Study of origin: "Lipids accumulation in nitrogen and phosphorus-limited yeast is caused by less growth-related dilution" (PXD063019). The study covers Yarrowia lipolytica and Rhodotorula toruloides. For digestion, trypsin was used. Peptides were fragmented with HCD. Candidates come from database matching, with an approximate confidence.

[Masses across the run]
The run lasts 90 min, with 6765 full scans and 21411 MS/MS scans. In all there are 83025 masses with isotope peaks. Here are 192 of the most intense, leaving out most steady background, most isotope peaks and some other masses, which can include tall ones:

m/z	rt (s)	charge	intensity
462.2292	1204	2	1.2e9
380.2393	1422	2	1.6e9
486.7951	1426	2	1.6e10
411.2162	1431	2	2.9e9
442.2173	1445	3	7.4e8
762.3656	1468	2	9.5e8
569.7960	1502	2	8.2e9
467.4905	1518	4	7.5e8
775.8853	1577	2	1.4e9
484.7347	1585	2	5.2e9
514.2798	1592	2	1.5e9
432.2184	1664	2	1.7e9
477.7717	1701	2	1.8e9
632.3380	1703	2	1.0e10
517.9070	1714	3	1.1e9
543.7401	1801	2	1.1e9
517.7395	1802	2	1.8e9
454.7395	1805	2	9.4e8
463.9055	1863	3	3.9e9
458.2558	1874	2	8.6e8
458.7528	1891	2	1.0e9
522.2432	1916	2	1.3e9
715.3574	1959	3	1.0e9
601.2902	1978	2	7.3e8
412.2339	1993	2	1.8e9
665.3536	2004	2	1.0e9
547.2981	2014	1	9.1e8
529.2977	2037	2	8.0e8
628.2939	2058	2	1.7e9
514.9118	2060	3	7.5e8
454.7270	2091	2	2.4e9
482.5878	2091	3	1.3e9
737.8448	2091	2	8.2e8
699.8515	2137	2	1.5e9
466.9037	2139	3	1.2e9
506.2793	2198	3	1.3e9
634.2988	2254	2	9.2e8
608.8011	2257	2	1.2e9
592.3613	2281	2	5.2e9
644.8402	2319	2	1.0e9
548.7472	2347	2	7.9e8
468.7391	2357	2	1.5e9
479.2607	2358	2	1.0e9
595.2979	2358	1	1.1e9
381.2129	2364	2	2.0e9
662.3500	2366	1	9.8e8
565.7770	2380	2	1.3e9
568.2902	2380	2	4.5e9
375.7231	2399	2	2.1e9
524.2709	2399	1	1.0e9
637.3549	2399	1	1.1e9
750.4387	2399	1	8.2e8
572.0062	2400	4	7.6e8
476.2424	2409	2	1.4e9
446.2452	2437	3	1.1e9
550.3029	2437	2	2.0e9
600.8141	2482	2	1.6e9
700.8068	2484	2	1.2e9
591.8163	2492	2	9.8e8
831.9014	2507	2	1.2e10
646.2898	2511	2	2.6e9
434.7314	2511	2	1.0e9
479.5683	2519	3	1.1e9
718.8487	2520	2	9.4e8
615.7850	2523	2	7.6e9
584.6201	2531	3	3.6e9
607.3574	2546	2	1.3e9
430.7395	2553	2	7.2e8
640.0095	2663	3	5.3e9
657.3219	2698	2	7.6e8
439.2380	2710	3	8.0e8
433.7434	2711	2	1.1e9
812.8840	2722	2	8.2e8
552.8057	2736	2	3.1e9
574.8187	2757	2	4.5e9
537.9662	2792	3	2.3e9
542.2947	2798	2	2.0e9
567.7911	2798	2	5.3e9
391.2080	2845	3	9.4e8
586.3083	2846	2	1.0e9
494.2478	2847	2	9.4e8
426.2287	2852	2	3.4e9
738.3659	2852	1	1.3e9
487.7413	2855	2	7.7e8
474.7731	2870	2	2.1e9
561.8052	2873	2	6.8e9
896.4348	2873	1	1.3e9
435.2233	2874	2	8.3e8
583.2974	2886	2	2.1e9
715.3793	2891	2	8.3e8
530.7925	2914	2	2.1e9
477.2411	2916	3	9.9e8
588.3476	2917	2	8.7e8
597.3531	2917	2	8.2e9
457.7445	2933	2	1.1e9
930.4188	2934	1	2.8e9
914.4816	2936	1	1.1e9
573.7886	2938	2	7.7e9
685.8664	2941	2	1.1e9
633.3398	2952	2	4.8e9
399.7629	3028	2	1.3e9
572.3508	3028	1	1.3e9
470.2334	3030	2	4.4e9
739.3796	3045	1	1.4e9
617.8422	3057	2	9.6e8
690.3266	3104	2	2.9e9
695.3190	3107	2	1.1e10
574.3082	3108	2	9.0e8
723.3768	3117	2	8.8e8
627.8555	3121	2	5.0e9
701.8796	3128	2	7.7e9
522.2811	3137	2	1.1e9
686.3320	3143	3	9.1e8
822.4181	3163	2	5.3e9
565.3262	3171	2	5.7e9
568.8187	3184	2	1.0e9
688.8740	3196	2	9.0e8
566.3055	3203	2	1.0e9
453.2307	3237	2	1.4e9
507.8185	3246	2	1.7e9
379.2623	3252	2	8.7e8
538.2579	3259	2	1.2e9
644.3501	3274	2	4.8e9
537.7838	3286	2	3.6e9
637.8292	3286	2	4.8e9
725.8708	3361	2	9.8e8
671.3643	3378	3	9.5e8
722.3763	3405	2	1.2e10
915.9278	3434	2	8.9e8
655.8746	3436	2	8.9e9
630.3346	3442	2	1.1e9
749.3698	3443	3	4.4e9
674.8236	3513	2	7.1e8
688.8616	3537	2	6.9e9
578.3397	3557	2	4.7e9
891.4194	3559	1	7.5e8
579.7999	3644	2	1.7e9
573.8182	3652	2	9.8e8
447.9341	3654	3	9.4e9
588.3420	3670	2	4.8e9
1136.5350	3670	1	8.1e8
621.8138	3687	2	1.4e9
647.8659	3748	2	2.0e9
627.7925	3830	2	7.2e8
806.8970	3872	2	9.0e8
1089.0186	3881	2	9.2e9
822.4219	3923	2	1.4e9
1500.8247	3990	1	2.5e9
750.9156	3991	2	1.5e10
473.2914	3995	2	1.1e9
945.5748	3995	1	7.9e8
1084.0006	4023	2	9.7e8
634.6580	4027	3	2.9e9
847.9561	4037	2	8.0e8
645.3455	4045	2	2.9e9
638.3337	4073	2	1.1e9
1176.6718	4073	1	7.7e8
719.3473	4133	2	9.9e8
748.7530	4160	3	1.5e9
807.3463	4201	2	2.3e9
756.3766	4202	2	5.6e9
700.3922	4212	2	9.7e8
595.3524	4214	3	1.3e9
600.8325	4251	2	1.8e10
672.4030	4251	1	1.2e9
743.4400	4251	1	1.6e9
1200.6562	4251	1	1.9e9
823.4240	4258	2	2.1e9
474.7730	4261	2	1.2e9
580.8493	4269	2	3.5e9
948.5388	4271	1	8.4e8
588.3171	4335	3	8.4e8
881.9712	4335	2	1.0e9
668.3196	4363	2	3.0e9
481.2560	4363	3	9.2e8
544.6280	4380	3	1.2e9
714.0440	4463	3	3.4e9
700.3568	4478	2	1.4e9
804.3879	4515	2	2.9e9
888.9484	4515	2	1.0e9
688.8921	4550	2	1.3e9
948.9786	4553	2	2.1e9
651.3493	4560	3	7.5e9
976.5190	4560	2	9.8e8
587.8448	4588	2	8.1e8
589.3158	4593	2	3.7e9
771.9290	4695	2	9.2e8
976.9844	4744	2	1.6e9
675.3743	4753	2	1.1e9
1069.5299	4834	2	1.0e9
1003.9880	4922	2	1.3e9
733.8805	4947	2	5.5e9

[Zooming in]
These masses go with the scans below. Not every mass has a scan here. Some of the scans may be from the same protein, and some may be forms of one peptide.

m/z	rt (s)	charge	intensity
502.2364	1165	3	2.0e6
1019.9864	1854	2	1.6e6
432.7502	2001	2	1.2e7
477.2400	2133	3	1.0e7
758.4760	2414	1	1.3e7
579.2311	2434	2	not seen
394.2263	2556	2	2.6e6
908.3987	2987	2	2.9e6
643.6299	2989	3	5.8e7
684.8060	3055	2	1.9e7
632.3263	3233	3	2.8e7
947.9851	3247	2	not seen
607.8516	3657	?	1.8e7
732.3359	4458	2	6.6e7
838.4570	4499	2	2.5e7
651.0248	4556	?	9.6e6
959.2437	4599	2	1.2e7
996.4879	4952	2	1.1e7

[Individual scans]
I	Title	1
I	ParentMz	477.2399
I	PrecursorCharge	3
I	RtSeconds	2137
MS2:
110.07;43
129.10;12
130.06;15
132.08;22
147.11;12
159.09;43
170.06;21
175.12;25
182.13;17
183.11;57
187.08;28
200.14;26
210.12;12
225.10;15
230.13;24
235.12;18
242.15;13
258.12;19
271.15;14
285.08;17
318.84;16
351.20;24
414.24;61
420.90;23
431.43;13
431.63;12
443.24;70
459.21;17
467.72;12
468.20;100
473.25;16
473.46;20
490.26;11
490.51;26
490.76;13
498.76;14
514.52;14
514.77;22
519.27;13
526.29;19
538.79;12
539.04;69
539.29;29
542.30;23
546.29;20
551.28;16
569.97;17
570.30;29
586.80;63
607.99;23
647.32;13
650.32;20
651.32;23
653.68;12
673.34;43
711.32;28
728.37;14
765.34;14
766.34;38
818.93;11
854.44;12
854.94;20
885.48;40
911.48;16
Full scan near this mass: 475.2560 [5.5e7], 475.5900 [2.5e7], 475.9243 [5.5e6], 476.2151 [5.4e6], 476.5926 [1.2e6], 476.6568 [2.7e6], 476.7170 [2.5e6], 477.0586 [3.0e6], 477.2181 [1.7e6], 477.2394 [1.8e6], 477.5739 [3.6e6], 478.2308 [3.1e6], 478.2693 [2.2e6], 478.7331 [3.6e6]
Interpretation: AWASEPELDQRK, 0.85
Source protein: quinol--cytochrome-c reductase (RHTO0S_01e16226g, A0A061AGC8)
Fragment annotation:
y1-H2O 129.10
y1 147.11
imm(W) 159.09
a2 230.13
b2 258.12
y3-NH3 414.24
y7 2+ 443.24
y8-H2O 2+ 498.76
y9 2+ 551.28
y10 2+ 586.80
y7 885.48

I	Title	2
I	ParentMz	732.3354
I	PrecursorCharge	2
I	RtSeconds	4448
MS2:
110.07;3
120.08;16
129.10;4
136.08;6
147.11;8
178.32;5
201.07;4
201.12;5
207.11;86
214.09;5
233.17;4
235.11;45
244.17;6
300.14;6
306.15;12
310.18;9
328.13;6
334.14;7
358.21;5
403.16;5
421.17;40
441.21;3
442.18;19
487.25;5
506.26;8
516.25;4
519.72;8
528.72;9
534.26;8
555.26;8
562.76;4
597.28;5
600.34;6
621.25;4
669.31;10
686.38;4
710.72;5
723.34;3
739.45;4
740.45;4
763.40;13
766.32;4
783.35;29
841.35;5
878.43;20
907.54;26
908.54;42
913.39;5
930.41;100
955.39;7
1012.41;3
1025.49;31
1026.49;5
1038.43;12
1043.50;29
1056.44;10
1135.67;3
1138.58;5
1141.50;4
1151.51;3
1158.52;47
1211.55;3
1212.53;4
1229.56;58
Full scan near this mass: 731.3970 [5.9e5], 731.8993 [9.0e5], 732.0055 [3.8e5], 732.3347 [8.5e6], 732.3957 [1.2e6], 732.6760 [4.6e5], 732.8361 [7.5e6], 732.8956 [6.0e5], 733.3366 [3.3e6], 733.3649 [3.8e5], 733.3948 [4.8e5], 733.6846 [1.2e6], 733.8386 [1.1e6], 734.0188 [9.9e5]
Interpretation: SFADIFNNNMYK, 0.99
Source protein: 3-isopropylmalate dehydratase (RHTO0S_05e03884g, A0A061B0H7)
Fragment annotation:
imm(F) 120.08
y1-H2O 129.10
imm(Y) 136.08
y1 147.11
a2 207.11
b2 235.11
b3 306.15
y2 310.18
int(FAD) 334.14
b4-H2O 403.16
b4 421.17
y3 441.21
a5 506.26
b5-H2O 516.25
b5 534.26
y4 555.26
y5 669.31
precursor-H2O 2+ 723.34
y6-NH3 766.32
y6 783.35
y7-NH3 913.39
y7 930.41
y8 1043.50
y9-NH3 1141.50
y9 1158.52
y10-H2O 1211.55
y10-NH3 1212.53
y10 1229.56

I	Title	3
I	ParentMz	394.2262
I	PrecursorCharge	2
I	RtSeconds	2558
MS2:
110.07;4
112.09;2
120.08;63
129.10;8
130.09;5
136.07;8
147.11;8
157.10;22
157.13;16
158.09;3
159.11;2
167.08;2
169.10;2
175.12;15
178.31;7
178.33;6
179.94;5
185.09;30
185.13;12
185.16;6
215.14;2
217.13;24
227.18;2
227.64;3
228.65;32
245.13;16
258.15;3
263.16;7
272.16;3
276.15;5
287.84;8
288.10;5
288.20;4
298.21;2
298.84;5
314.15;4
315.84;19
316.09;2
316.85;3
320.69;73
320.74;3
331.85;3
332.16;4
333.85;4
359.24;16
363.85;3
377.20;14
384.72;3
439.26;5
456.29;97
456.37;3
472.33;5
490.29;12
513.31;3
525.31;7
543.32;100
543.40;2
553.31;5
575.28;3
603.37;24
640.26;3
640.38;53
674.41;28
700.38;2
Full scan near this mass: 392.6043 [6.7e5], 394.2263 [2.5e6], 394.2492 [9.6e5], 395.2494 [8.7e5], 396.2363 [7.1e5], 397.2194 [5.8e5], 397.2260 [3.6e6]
Interpretation: FPSPALR, 0.99
Source protein: RING-type E3 ubiquitin transferase (cysteine targeting) (RHTO0S_01e08570g, A0A061AE90)
Fragment annotation:
imm(R-NH3) 112.09
imm(F) 120.08
int(PS-CO) 157.10
int(AL-CO) 157.13
y1-NH3 158.09
int(PS-H2O) 167.08
int(PA) 169.10
y1 175.12
int(PS) 185.09
int(AL) 185.13
a2 217.13
y4 2+ 228.65
b2 245.13
y5-H2O 2+ 263.16
y5 2+ 272.16
y2 288.20
b3-H2O 314.15
y6 2+ 320.69
b3 332.16
y3 359.24
y4-NH3 439.26
y4 456.29
y5-H2O 525.31
y5 543.32
y6 640.38

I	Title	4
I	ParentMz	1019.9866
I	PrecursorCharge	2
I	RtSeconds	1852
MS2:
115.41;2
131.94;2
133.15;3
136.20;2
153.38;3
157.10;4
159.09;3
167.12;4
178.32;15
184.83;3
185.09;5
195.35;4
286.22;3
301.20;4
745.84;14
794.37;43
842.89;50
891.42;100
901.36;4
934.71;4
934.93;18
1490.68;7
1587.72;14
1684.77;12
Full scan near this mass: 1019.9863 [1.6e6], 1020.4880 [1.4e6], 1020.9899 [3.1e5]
Interpretation: AVSPPPPPASADASTSSGSNNK, 0.90
Source protein: HECT-type E3 ubiquitin transferase (FGENESH: predicted gene_1.791, A0A0K3C8X7)
Fragment annotation:
int(SP-CO) 157.10
int(SP) 185.09
y16 2+ 745.84
y8 794.37
y18 2+ 842.89
y19 2+ 891.42
y20 2+ 934.93
y16 1490.68
y17 1587.72
y18 1684.77

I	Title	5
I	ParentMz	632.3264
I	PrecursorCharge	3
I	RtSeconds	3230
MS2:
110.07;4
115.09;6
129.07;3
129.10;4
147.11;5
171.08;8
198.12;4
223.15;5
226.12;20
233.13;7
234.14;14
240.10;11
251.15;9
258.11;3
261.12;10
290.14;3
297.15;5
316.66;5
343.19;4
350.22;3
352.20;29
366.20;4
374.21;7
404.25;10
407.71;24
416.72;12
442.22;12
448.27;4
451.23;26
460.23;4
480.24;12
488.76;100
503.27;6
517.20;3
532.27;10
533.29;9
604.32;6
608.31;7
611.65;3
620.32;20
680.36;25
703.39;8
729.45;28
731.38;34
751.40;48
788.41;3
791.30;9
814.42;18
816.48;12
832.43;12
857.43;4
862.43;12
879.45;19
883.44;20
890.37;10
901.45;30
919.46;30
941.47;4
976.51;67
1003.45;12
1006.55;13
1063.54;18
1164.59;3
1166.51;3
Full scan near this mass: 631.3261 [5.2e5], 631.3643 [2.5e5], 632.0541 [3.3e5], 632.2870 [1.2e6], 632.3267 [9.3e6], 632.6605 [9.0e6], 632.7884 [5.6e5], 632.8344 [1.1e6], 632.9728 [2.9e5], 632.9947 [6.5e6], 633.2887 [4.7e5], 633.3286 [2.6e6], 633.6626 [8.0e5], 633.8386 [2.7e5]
Interpretation: HIVH[Oxidation]EVTSPQAFEGLSK, 0.90
Source protein: 3-isopropylmalate dehydratase (RHTO0S_05e03884g, A0A061B0H7)
Fragment annotation:
imm(H) 110.07
y1-H2O 129.10
y1 147.11
int(PQ-CO) 198.12
a2 223.15
int(PQ) 226.12
y2 234.14
b2 251.15
int(PQA) 297.15
b5 2+ 316.66
b3 350.22
b6 2+ 366.20
y4 404.25
b7-H2O 2+ 407.71
b7 2+ 416.72
b8-H2O 2+ 451.23
b8 2+ 460.23
y9-NH3 2+ 480.24
y9 2+ 488.76
b4 503.27
y10 2+ 532.27
y5 533.29
b11 2+ 608.31
y6 680.36
a6 703.39
b6 731.38
y7 751.40
b7-H2O 814.42
b7 832.43
y8-NH3 862.43
y8 879.45
b8-H2O 901.45
b8 919.46
y9 976.51
y10 1063.54
y11 1164.59

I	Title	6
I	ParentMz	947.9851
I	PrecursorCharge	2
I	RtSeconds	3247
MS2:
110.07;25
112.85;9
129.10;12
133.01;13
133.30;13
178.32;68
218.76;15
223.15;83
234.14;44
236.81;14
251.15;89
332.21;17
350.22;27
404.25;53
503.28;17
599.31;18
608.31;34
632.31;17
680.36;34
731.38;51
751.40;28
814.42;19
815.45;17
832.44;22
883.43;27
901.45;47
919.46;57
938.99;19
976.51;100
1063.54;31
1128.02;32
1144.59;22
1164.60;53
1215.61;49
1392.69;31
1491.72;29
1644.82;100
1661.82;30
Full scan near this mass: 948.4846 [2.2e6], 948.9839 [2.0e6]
The same neutral mass as scan 5, in a different charge state and at about the same time. Recurring here: that scan's b11 2+, y2, y4, y6, y7, y9, y10 and y11.
Interpretation: HIVH[Oxidation]EVTSPQAFEGLSK, 0.90
Source protein: 3-isopropylmalate dehydratase (RHTO0S_05e03884g, A0A061B0H7)
Fragment annotation:
imm(H) 110.07
y1-H2O 129.10
a2 223.15
y2 234.14
b2 251.15
b3-H2O 332.21
b3 350.22
y4 404.25
b4 503.28
b11-H2O 2+ 599.31
b11 2+ 608.31
b5 632.31
y6 680.36
b6 731.38
y7 751.40
b7-H2O 814.42
b7 832.44
b8-H2O 901.45
b8 919.46
precursor-H2O 2+ 938.99
y9 976.51
y10 1063.54
b10 1144.59
y11 1164.60
b11 1215.61
y13 1392.69
b13 1491.72
y15 1644.82
b15 1661.82

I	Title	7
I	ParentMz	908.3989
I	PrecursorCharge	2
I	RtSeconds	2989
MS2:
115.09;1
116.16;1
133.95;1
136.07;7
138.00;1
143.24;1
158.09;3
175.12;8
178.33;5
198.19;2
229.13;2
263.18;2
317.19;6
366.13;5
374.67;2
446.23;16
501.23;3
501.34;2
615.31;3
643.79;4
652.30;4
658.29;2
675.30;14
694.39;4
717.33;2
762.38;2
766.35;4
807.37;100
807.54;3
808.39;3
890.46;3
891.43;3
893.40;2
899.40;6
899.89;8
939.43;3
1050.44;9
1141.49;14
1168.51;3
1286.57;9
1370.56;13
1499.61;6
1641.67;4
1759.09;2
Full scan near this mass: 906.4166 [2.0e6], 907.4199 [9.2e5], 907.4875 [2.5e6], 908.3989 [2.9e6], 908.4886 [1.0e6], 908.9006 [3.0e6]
Interpretation: SDYFPRPYDNDEAAR, 0.99
Source protein: quinol--cytochrome-c reductase (RHTO0S_01e16226g, A0A061AGC8)
Fragment annotation:
imm(Y) 136.07
y1-NH3 158.09
y1 175.12
y2-NH3 229.13
y3 317.19
b3 366.13
y4 446.23
y11-NH3 2+ 643.79
y11 2+ 652.30
y6 675.30
y12-NH3 2+ 717.33
b6 766.35
y13 2+ 807.37
precursor-H2O 2+ 899.40
precursor-NH3 2+ 899.89
y9 1050.44
b9 1141.49
y11-NH3 1286.57
b11 1370.56
b12 1499.61
b14 1641.67

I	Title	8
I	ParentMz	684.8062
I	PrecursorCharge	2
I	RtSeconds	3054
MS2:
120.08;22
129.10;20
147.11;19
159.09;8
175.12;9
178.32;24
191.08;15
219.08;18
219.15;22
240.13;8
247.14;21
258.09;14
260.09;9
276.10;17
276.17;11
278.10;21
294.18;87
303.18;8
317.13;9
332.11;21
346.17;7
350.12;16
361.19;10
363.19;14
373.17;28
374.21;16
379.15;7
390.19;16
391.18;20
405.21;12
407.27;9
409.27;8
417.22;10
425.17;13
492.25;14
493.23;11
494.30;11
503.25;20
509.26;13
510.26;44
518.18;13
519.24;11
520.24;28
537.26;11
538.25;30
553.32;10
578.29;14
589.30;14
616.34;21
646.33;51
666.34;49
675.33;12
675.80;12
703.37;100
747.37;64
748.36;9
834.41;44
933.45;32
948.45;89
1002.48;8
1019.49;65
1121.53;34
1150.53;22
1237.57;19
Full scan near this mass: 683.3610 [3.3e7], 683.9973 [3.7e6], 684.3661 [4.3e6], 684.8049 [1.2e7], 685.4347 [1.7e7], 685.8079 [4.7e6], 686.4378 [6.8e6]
Interpretation: MSMANMSIEAGAR, 0.99
Source protein: 3-isopropylmalate dehydratase (RHTO0S_05e03884g, A0A061B0H7)
Fragment annotation:
y1 175.12
a2 191.08
b2 219.08
y3 303.18
int(MAN) 317.13
b3-H2O 332.11
b3 350.12
y4 374.21
y5 503.25
b5-NH3 518.18
y6 616.34
precursor-H2O 2+ 675.80
y7 703.37
y8 834.41
y9 948.45
y10 1019.49
y11 1150.53
y12 1237.57

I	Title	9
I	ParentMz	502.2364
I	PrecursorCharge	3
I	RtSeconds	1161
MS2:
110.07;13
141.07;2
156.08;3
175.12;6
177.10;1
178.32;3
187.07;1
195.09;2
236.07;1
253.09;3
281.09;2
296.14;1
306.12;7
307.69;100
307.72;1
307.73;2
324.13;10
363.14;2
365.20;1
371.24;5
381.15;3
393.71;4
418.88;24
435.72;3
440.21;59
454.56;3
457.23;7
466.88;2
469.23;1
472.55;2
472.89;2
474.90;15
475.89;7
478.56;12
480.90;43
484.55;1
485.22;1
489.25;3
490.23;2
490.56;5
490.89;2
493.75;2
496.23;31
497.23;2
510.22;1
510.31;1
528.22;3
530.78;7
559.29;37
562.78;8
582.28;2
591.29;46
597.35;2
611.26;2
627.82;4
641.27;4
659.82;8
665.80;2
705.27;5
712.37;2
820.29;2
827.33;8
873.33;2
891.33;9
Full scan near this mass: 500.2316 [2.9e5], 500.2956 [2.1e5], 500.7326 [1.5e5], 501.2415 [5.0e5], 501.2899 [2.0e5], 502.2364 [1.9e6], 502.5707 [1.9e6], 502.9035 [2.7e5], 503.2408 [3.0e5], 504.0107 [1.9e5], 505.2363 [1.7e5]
Interpretation: ADHGFTM[Oxidation]DSRPVR, 0.99
Source protein: HECT-type E3 ubiquitin transferase (FGENESH: predicted gene_1.791, A0A0K3C8X7)
Fragment annotation:
imm(H) 110.07
y1 175.12
b2 187.07
int(HG) 195.09
int(DH) 253.09
a3 296.14
b3-H2O 306.12
y5 2+ 307.69
b3 324.13
b4-H2O 363.14
y6 2+ 365.20
y3 371.24
b4 381.15
y11 3+ 440.21
y12 3+ 478.56
precursor-CH4SO 3+ 480.90
y8 2+ 489.25
precursor-H2O 3+ 496.23
y4-NH3 510.31
b5 528.22
y9-CH4SO 2+ 530.78
y10-CH4SO 2+ 559.29
y9 2+ 562.78
y10-H2O 2+ 582.28
y10 2+ 591.29
y5-NH3 597.35
b6-H2O 611.26
y11-CH4SO 2+ 627.82
y11 2+ 659.82
b12 2+ 665.80
y6-NH3 712.37
b8-CH4SO 827.33
b8-H2O 873.33
b8 891.33

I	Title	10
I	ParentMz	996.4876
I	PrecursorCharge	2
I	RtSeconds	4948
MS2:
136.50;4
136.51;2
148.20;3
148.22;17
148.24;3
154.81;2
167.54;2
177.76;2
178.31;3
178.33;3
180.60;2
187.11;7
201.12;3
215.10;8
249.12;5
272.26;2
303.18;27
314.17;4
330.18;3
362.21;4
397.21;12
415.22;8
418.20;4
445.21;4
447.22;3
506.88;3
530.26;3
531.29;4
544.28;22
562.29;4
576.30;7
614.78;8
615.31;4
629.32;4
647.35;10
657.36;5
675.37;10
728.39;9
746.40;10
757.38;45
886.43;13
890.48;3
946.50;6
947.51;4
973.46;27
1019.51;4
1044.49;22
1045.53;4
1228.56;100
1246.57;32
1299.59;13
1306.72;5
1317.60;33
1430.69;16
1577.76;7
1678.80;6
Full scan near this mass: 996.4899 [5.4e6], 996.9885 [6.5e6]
Interpretation: DVVTFLAW[Oxidation]ASEPELDQR, 0.90
Source protein: quinol--cytochrome-c reductase (RHTO0S_01e16226g, A0A061AGC8)
Fragment annotation:
a2 187.11
int(VT) 201.12
b2 215.10
int(TF) 249.12
y2 303.18
b3 314.17
int(TFL) 362.21
b4-H2O 397.21
b4 415.22
y3 418.20
y4 531.29
b5-H2O 544.28
b5 562.29
y10-H2O 2+ 614.78
b6-H2O 657.36
b6 675.37
b7-H2O 728.39
b7 746.40
y6 757.38
y7 886.43
y8 973.46
b9 1019.51
y9 1044.49
y10-H2O 1228.56
y10 1246.57
y11-H2O 1299.59
y11 1317.60
y12 1430.69
y13 1577.76
y14 1678.80

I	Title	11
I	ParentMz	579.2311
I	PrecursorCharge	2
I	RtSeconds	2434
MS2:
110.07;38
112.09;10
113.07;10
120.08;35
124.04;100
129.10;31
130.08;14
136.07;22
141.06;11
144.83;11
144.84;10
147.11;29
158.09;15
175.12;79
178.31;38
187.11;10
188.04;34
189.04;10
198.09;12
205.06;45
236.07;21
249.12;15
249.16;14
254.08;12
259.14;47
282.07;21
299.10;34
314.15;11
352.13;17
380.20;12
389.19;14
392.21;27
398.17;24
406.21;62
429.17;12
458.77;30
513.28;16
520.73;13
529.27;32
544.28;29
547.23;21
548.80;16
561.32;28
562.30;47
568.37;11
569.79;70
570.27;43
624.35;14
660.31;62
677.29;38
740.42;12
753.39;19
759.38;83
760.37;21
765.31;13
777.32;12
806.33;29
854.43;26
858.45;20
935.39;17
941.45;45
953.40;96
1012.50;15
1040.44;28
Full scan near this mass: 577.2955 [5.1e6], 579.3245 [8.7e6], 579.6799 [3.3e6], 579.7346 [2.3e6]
Interpretation: GM[Oxidation]FETFDHSA, 0.99
Source protein: quinol--cytochrome-c reductase (RHTO0S_01e16226g, A0A061AGC8)
Fragment annotation:
imm(H) 110.07
imm(F) 120.08
b2-CH4SO 141.06
b2 205.06
y3 314.15
b3 352.13
y4 429.17
precursor-CH4SO 2+ 547.23
y6 677.29
y7 806.33
y8-H2O 935.39
y8 953.40

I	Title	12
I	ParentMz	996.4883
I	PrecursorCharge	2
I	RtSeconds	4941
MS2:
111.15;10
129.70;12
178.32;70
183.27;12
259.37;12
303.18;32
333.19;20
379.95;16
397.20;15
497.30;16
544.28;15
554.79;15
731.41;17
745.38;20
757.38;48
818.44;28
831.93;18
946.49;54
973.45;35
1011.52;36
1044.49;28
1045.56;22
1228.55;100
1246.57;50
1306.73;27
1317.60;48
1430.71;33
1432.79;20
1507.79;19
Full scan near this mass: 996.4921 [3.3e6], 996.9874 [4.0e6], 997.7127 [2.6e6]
Interpretation: DVVTFLAW[Oxidation]ASEPELDQR, 0.40
Source protein: quinol--cytochrome-c reductase (RHTO0S_01e16226g, A0A061AGC8), if the peptide is right
Fragment annotation:
y2 303.18
b4-H2O 397.20
y6 757.38
y8 973.45
y9 1044.49
y10-H2O 1228.55
y10 1246.57
y11 1317.60

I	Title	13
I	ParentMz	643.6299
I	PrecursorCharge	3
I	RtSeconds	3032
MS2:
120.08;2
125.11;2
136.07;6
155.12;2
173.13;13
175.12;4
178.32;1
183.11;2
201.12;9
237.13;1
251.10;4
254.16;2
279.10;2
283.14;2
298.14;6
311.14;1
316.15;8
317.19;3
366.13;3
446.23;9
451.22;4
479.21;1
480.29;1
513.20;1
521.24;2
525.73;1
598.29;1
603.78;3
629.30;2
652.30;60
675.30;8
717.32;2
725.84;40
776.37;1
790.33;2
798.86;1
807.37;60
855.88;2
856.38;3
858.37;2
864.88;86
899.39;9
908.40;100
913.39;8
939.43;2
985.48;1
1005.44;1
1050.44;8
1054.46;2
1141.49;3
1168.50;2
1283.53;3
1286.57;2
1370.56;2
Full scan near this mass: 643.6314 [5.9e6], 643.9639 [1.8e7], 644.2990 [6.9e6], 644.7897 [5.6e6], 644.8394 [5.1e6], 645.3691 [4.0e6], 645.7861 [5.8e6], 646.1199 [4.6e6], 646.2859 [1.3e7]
Against scan 7, the neutral mass is about 113.08 Da heavier. Recurring here: scan 7's y1, y3, y4, y6, y9, y11 2+ and y13 2+. Moved by the same mass: scan 7's b3 to 479.21 (b4 here).
Interpretation: LSDYFPRPYDNDEAAR, 0.99
Source protein: quinol--cytochrome-c reductase (RHTO0S_01e16226g, A0A061AGC8)
Fragment annotation:
imm(F) 120.08
imm(Y) 136.07
a2 173.13
y1 175.12
b2-H2O 183.11
b2 201.12
int(DY-CO) 251.10
int(PR) 254.16
int(DY) 279.10
int(YF-CO) 283.14
b3-H2O 298.14
int(YF) 311.14
b3 316.15
y3 317.19
int(SDY) 366.13
y4 446.23
a4 451.22
b4 479.21
int(SDYF) 513.20
y9 2+ 525.73
y10 2+ 603.78
int(PRPYD) 629.30
y11 2+ 652.30
y6 675.30
y12-NH3 2+ 717.32
y12 2+ 725.84
y7 790.33
y13-NH3 2+ 798.86
y13 2+ 807.37
y14-H2O 2+ 855.88
y14-H2O 2+ 13C 856.38
y14 2+ 864.88
y15-H2O 2+ 899.39
y15 2+ 908.40
y9 1050.44
y11-NH3 1286.57

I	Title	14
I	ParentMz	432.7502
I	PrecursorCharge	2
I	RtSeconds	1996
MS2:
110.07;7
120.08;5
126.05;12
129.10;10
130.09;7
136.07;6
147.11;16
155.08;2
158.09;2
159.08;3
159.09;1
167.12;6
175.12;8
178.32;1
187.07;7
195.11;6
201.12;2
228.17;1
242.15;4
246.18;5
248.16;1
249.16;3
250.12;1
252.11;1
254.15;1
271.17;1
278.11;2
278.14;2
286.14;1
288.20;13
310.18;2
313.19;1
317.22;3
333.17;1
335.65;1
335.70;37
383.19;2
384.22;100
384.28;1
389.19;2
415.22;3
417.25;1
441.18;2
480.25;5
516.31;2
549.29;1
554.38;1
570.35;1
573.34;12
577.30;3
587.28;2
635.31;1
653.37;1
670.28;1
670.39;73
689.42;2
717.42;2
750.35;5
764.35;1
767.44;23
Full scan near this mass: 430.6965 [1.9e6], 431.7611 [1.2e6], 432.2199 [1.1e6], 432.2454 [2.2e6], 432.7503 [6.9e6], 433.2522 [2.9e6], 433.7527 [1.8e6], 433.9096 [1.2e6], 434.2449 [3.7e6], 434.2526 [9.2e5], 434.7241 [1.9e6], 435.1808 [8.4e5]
Interpretation: PPPGVEIR, 0.99
Source protein: quinol--cytochrome-c reductase (RHTO0S_01e16226g, A0A061AGC8)
Fragment annotation:
int(PG) 155.08
y1-NH3 158.09
a2 167.12
y1 175.12
b2 195.11
int(PGV) 254.15
y2-NH3 271.17
int(GVE) 286.14
y2 288.20
y6 2+ 335.70
int(PGVE) 383.19
y7 2+ 384.22
y3 417.25
int(PPGVE) 480.25
y4 516.31
y5 573.34
b6 577.30
y6-NH3 653.37
y6 670.39
y7 767.44

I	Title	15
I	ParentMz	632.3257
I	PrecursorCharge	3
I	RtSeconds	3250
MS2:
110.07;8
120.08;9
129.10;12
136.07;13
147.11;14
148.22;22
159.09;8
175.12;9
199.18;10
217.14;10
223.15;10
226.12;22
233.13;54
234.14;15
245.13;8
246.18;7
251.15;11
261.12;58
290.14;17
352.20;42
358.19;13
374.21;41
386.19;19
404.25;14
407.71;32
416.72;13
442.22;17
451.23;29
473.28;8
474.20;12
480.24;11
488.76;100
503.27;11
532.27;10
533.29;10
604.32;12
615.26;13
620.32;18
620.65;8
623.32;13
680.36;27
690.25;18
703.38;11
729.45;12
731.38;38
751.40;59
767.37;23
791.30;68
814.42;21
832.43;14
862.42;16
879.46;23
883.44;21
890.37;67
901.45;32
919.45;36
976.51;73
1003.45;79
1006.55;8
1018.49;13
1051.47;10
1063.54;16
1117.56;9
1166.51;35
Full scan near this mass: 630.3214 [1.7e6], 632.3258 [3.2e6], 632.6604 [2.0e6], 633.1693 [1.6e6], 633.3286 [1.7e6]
The same neutral mass as scan 6, at another charge and at about the same time. Recurring here: that scan's b6, b7, y2, y4, y6, y7, y9 and y10.
Interpretation: HIVH[Oxidation]EVTSPQAFEGLSK, 0.70
Source protein: 3-isopropylmalate dehydratase (RHTO0S_05e03884g, A0A061B0H7), if the peptide is right
Fragment annotation:
imm(H) 110.07
imm(F) 120.08
y1-H2O 129.10
y1 147.11
a2 223.15
int(PQ) 226.12
y2 234.14
b2 251.15
y4 404.25
b7-H2O 2+ 407.71
b7 2+ 416.72
b8-H2O 2+ 451.23
y9-NH3 2+ 480.24
y9 2+ 488.76
b4 503.27
y10 2+ 532.27
y5 533.29
y6 680.36
a6 703.38
b6 731.38
y7 751.40
b7-H2O 814.42
b7 832.43
y8-NH3 862.42
y8 879.46
b8-H2O 901.45
y9 976.51
y10 1063.54

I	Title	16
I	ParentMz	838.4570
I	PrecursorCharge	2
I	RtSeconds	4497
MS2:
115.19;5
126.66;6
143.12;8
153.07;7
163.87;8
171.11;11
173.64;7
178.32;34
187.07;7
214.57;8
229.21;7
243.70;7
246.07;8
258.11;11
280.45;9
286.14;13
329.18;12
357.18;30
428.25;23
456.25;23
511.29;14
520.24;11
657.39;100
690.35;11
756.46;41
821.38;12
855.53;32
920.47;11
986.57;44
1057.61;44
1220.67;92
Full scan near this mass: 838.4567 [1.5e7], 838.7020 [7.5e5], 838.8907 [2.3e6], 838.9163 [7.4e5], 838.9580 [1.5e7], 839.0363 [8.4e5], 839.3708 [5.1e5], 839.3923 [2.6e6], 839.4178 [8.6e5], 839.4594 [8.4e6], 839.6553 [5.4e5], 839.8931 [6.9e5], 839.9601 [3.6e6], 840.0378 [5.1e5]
Interpretation: VAEGVYAMVVPGSGLVK, 0.99
Source protein: 3-isopropylmalate dehydratase (RHTO0S_05e03884g, A0A061B0H7)
Fragment annotation:
a2 143.12
b2 171.11
int(EG) 187.07
int(AEG) 258.11
int(EGV) 286.14
a4 329.18
b4 357.18
a5 428.25
b5 456.25
int(PGSGLV) 511.29
y7 657.39
b7 690.35
y8 756.46
b8 821.38
y9 855.53
y10 986.57
y11 1057.61
y12 1220.67

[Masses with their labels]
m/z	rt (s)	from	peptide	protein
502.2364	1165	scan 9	ADHGFTM[Oxidation]DSRPVR	HECT-type E3 ubiquitin transferase (A0A0K3C8X7)
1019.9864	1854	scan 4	AVSPPPPPASADASTSSGSNNK	HECT-type E3 ubiquitin transferase (A0A0K3C8X7)
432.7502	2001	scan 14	PPPGVEIR	quinol--cytochrome-c reductase (A0A061AGC8)
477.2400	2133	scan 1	AWASEPELDQRK	quinol--cytochrome-c reductase (A0A061AGC8)
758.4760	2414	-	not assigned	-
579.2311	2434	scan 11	GM[Oxidation]FETFDHSA	quinol--cytochrome-c reductase (A0A061AGC8)
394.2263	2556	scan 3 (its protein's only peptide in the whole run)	FPSPALR	RING-type E3 ubiquitin transferase (cysteine targeting) (A0A061AE90) (rests on one peptide)
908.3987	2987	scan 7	SDYFPRPYDNDEAAR	quinol--cytochrome-c reductase (A0A061AGC8)
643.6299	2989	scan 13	LSDYFPRPYDNDEAAR	quinol--cytochrome-c reductase (A0A061AGC8)
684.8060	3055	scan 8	MSMANMSIEAGAR	3-isopropylmalate dehydratase (A0A061B0H7)
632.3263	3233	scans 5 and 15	HIVH[Oxidation]EVTSPQAFEGLSK	3-isopropylmalate dehydratase (A0A061B0H7)
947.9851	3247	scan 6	HIVH[Oxidation]EVTSPQAFEGLSK	3-isopropylmalate dehydratase (A0A061B0H7)
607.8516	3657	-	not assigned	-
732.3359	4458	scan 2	SFADIFNNNMYK	3-isopropylmalate dehydratase (A0A061B0H7)
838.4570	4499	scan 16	VAEGVYAMVVPGSGLVK	3-isopropylmalate dehydratase (A0A061B0H7)
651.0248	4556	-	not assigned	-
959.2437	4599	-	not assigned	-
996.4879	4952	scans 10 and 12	DVVTFLAW[Oxidation]ASEPELDQR	quinol--cytochrome-c reductase (A0A061AGC8)

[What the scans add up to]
- Scans 1, 7, 10, 11, 13 and 14: 6 peptides of quinol--cytochrome-c reductase (RHTO0S_01e16226g, A0A061AGC8). These scans cover residues 89-98, 160-175, 210-217 and 258-275 of its 315 residues. Scan 12 may belong here too.
- Scans 2, 5, 6, 8 and 16: 4 peptides of 3-isopropylmalate dehydratase (RHTO0S_05e03884g, A0A061B0H7). These scans cover residues 32-48, 225-237, 375-391 and 632-643 of its 751 residues. Scan 15 may belong here too.
- Scans 4 and 9: 2 peptides of HECT-type E3 ubiquitin transferase (FGENESH: predicted gene_1.791, A0A0K3C8X7). These scans cover residues 101-122 and 1957-1969 of its 2059 residues.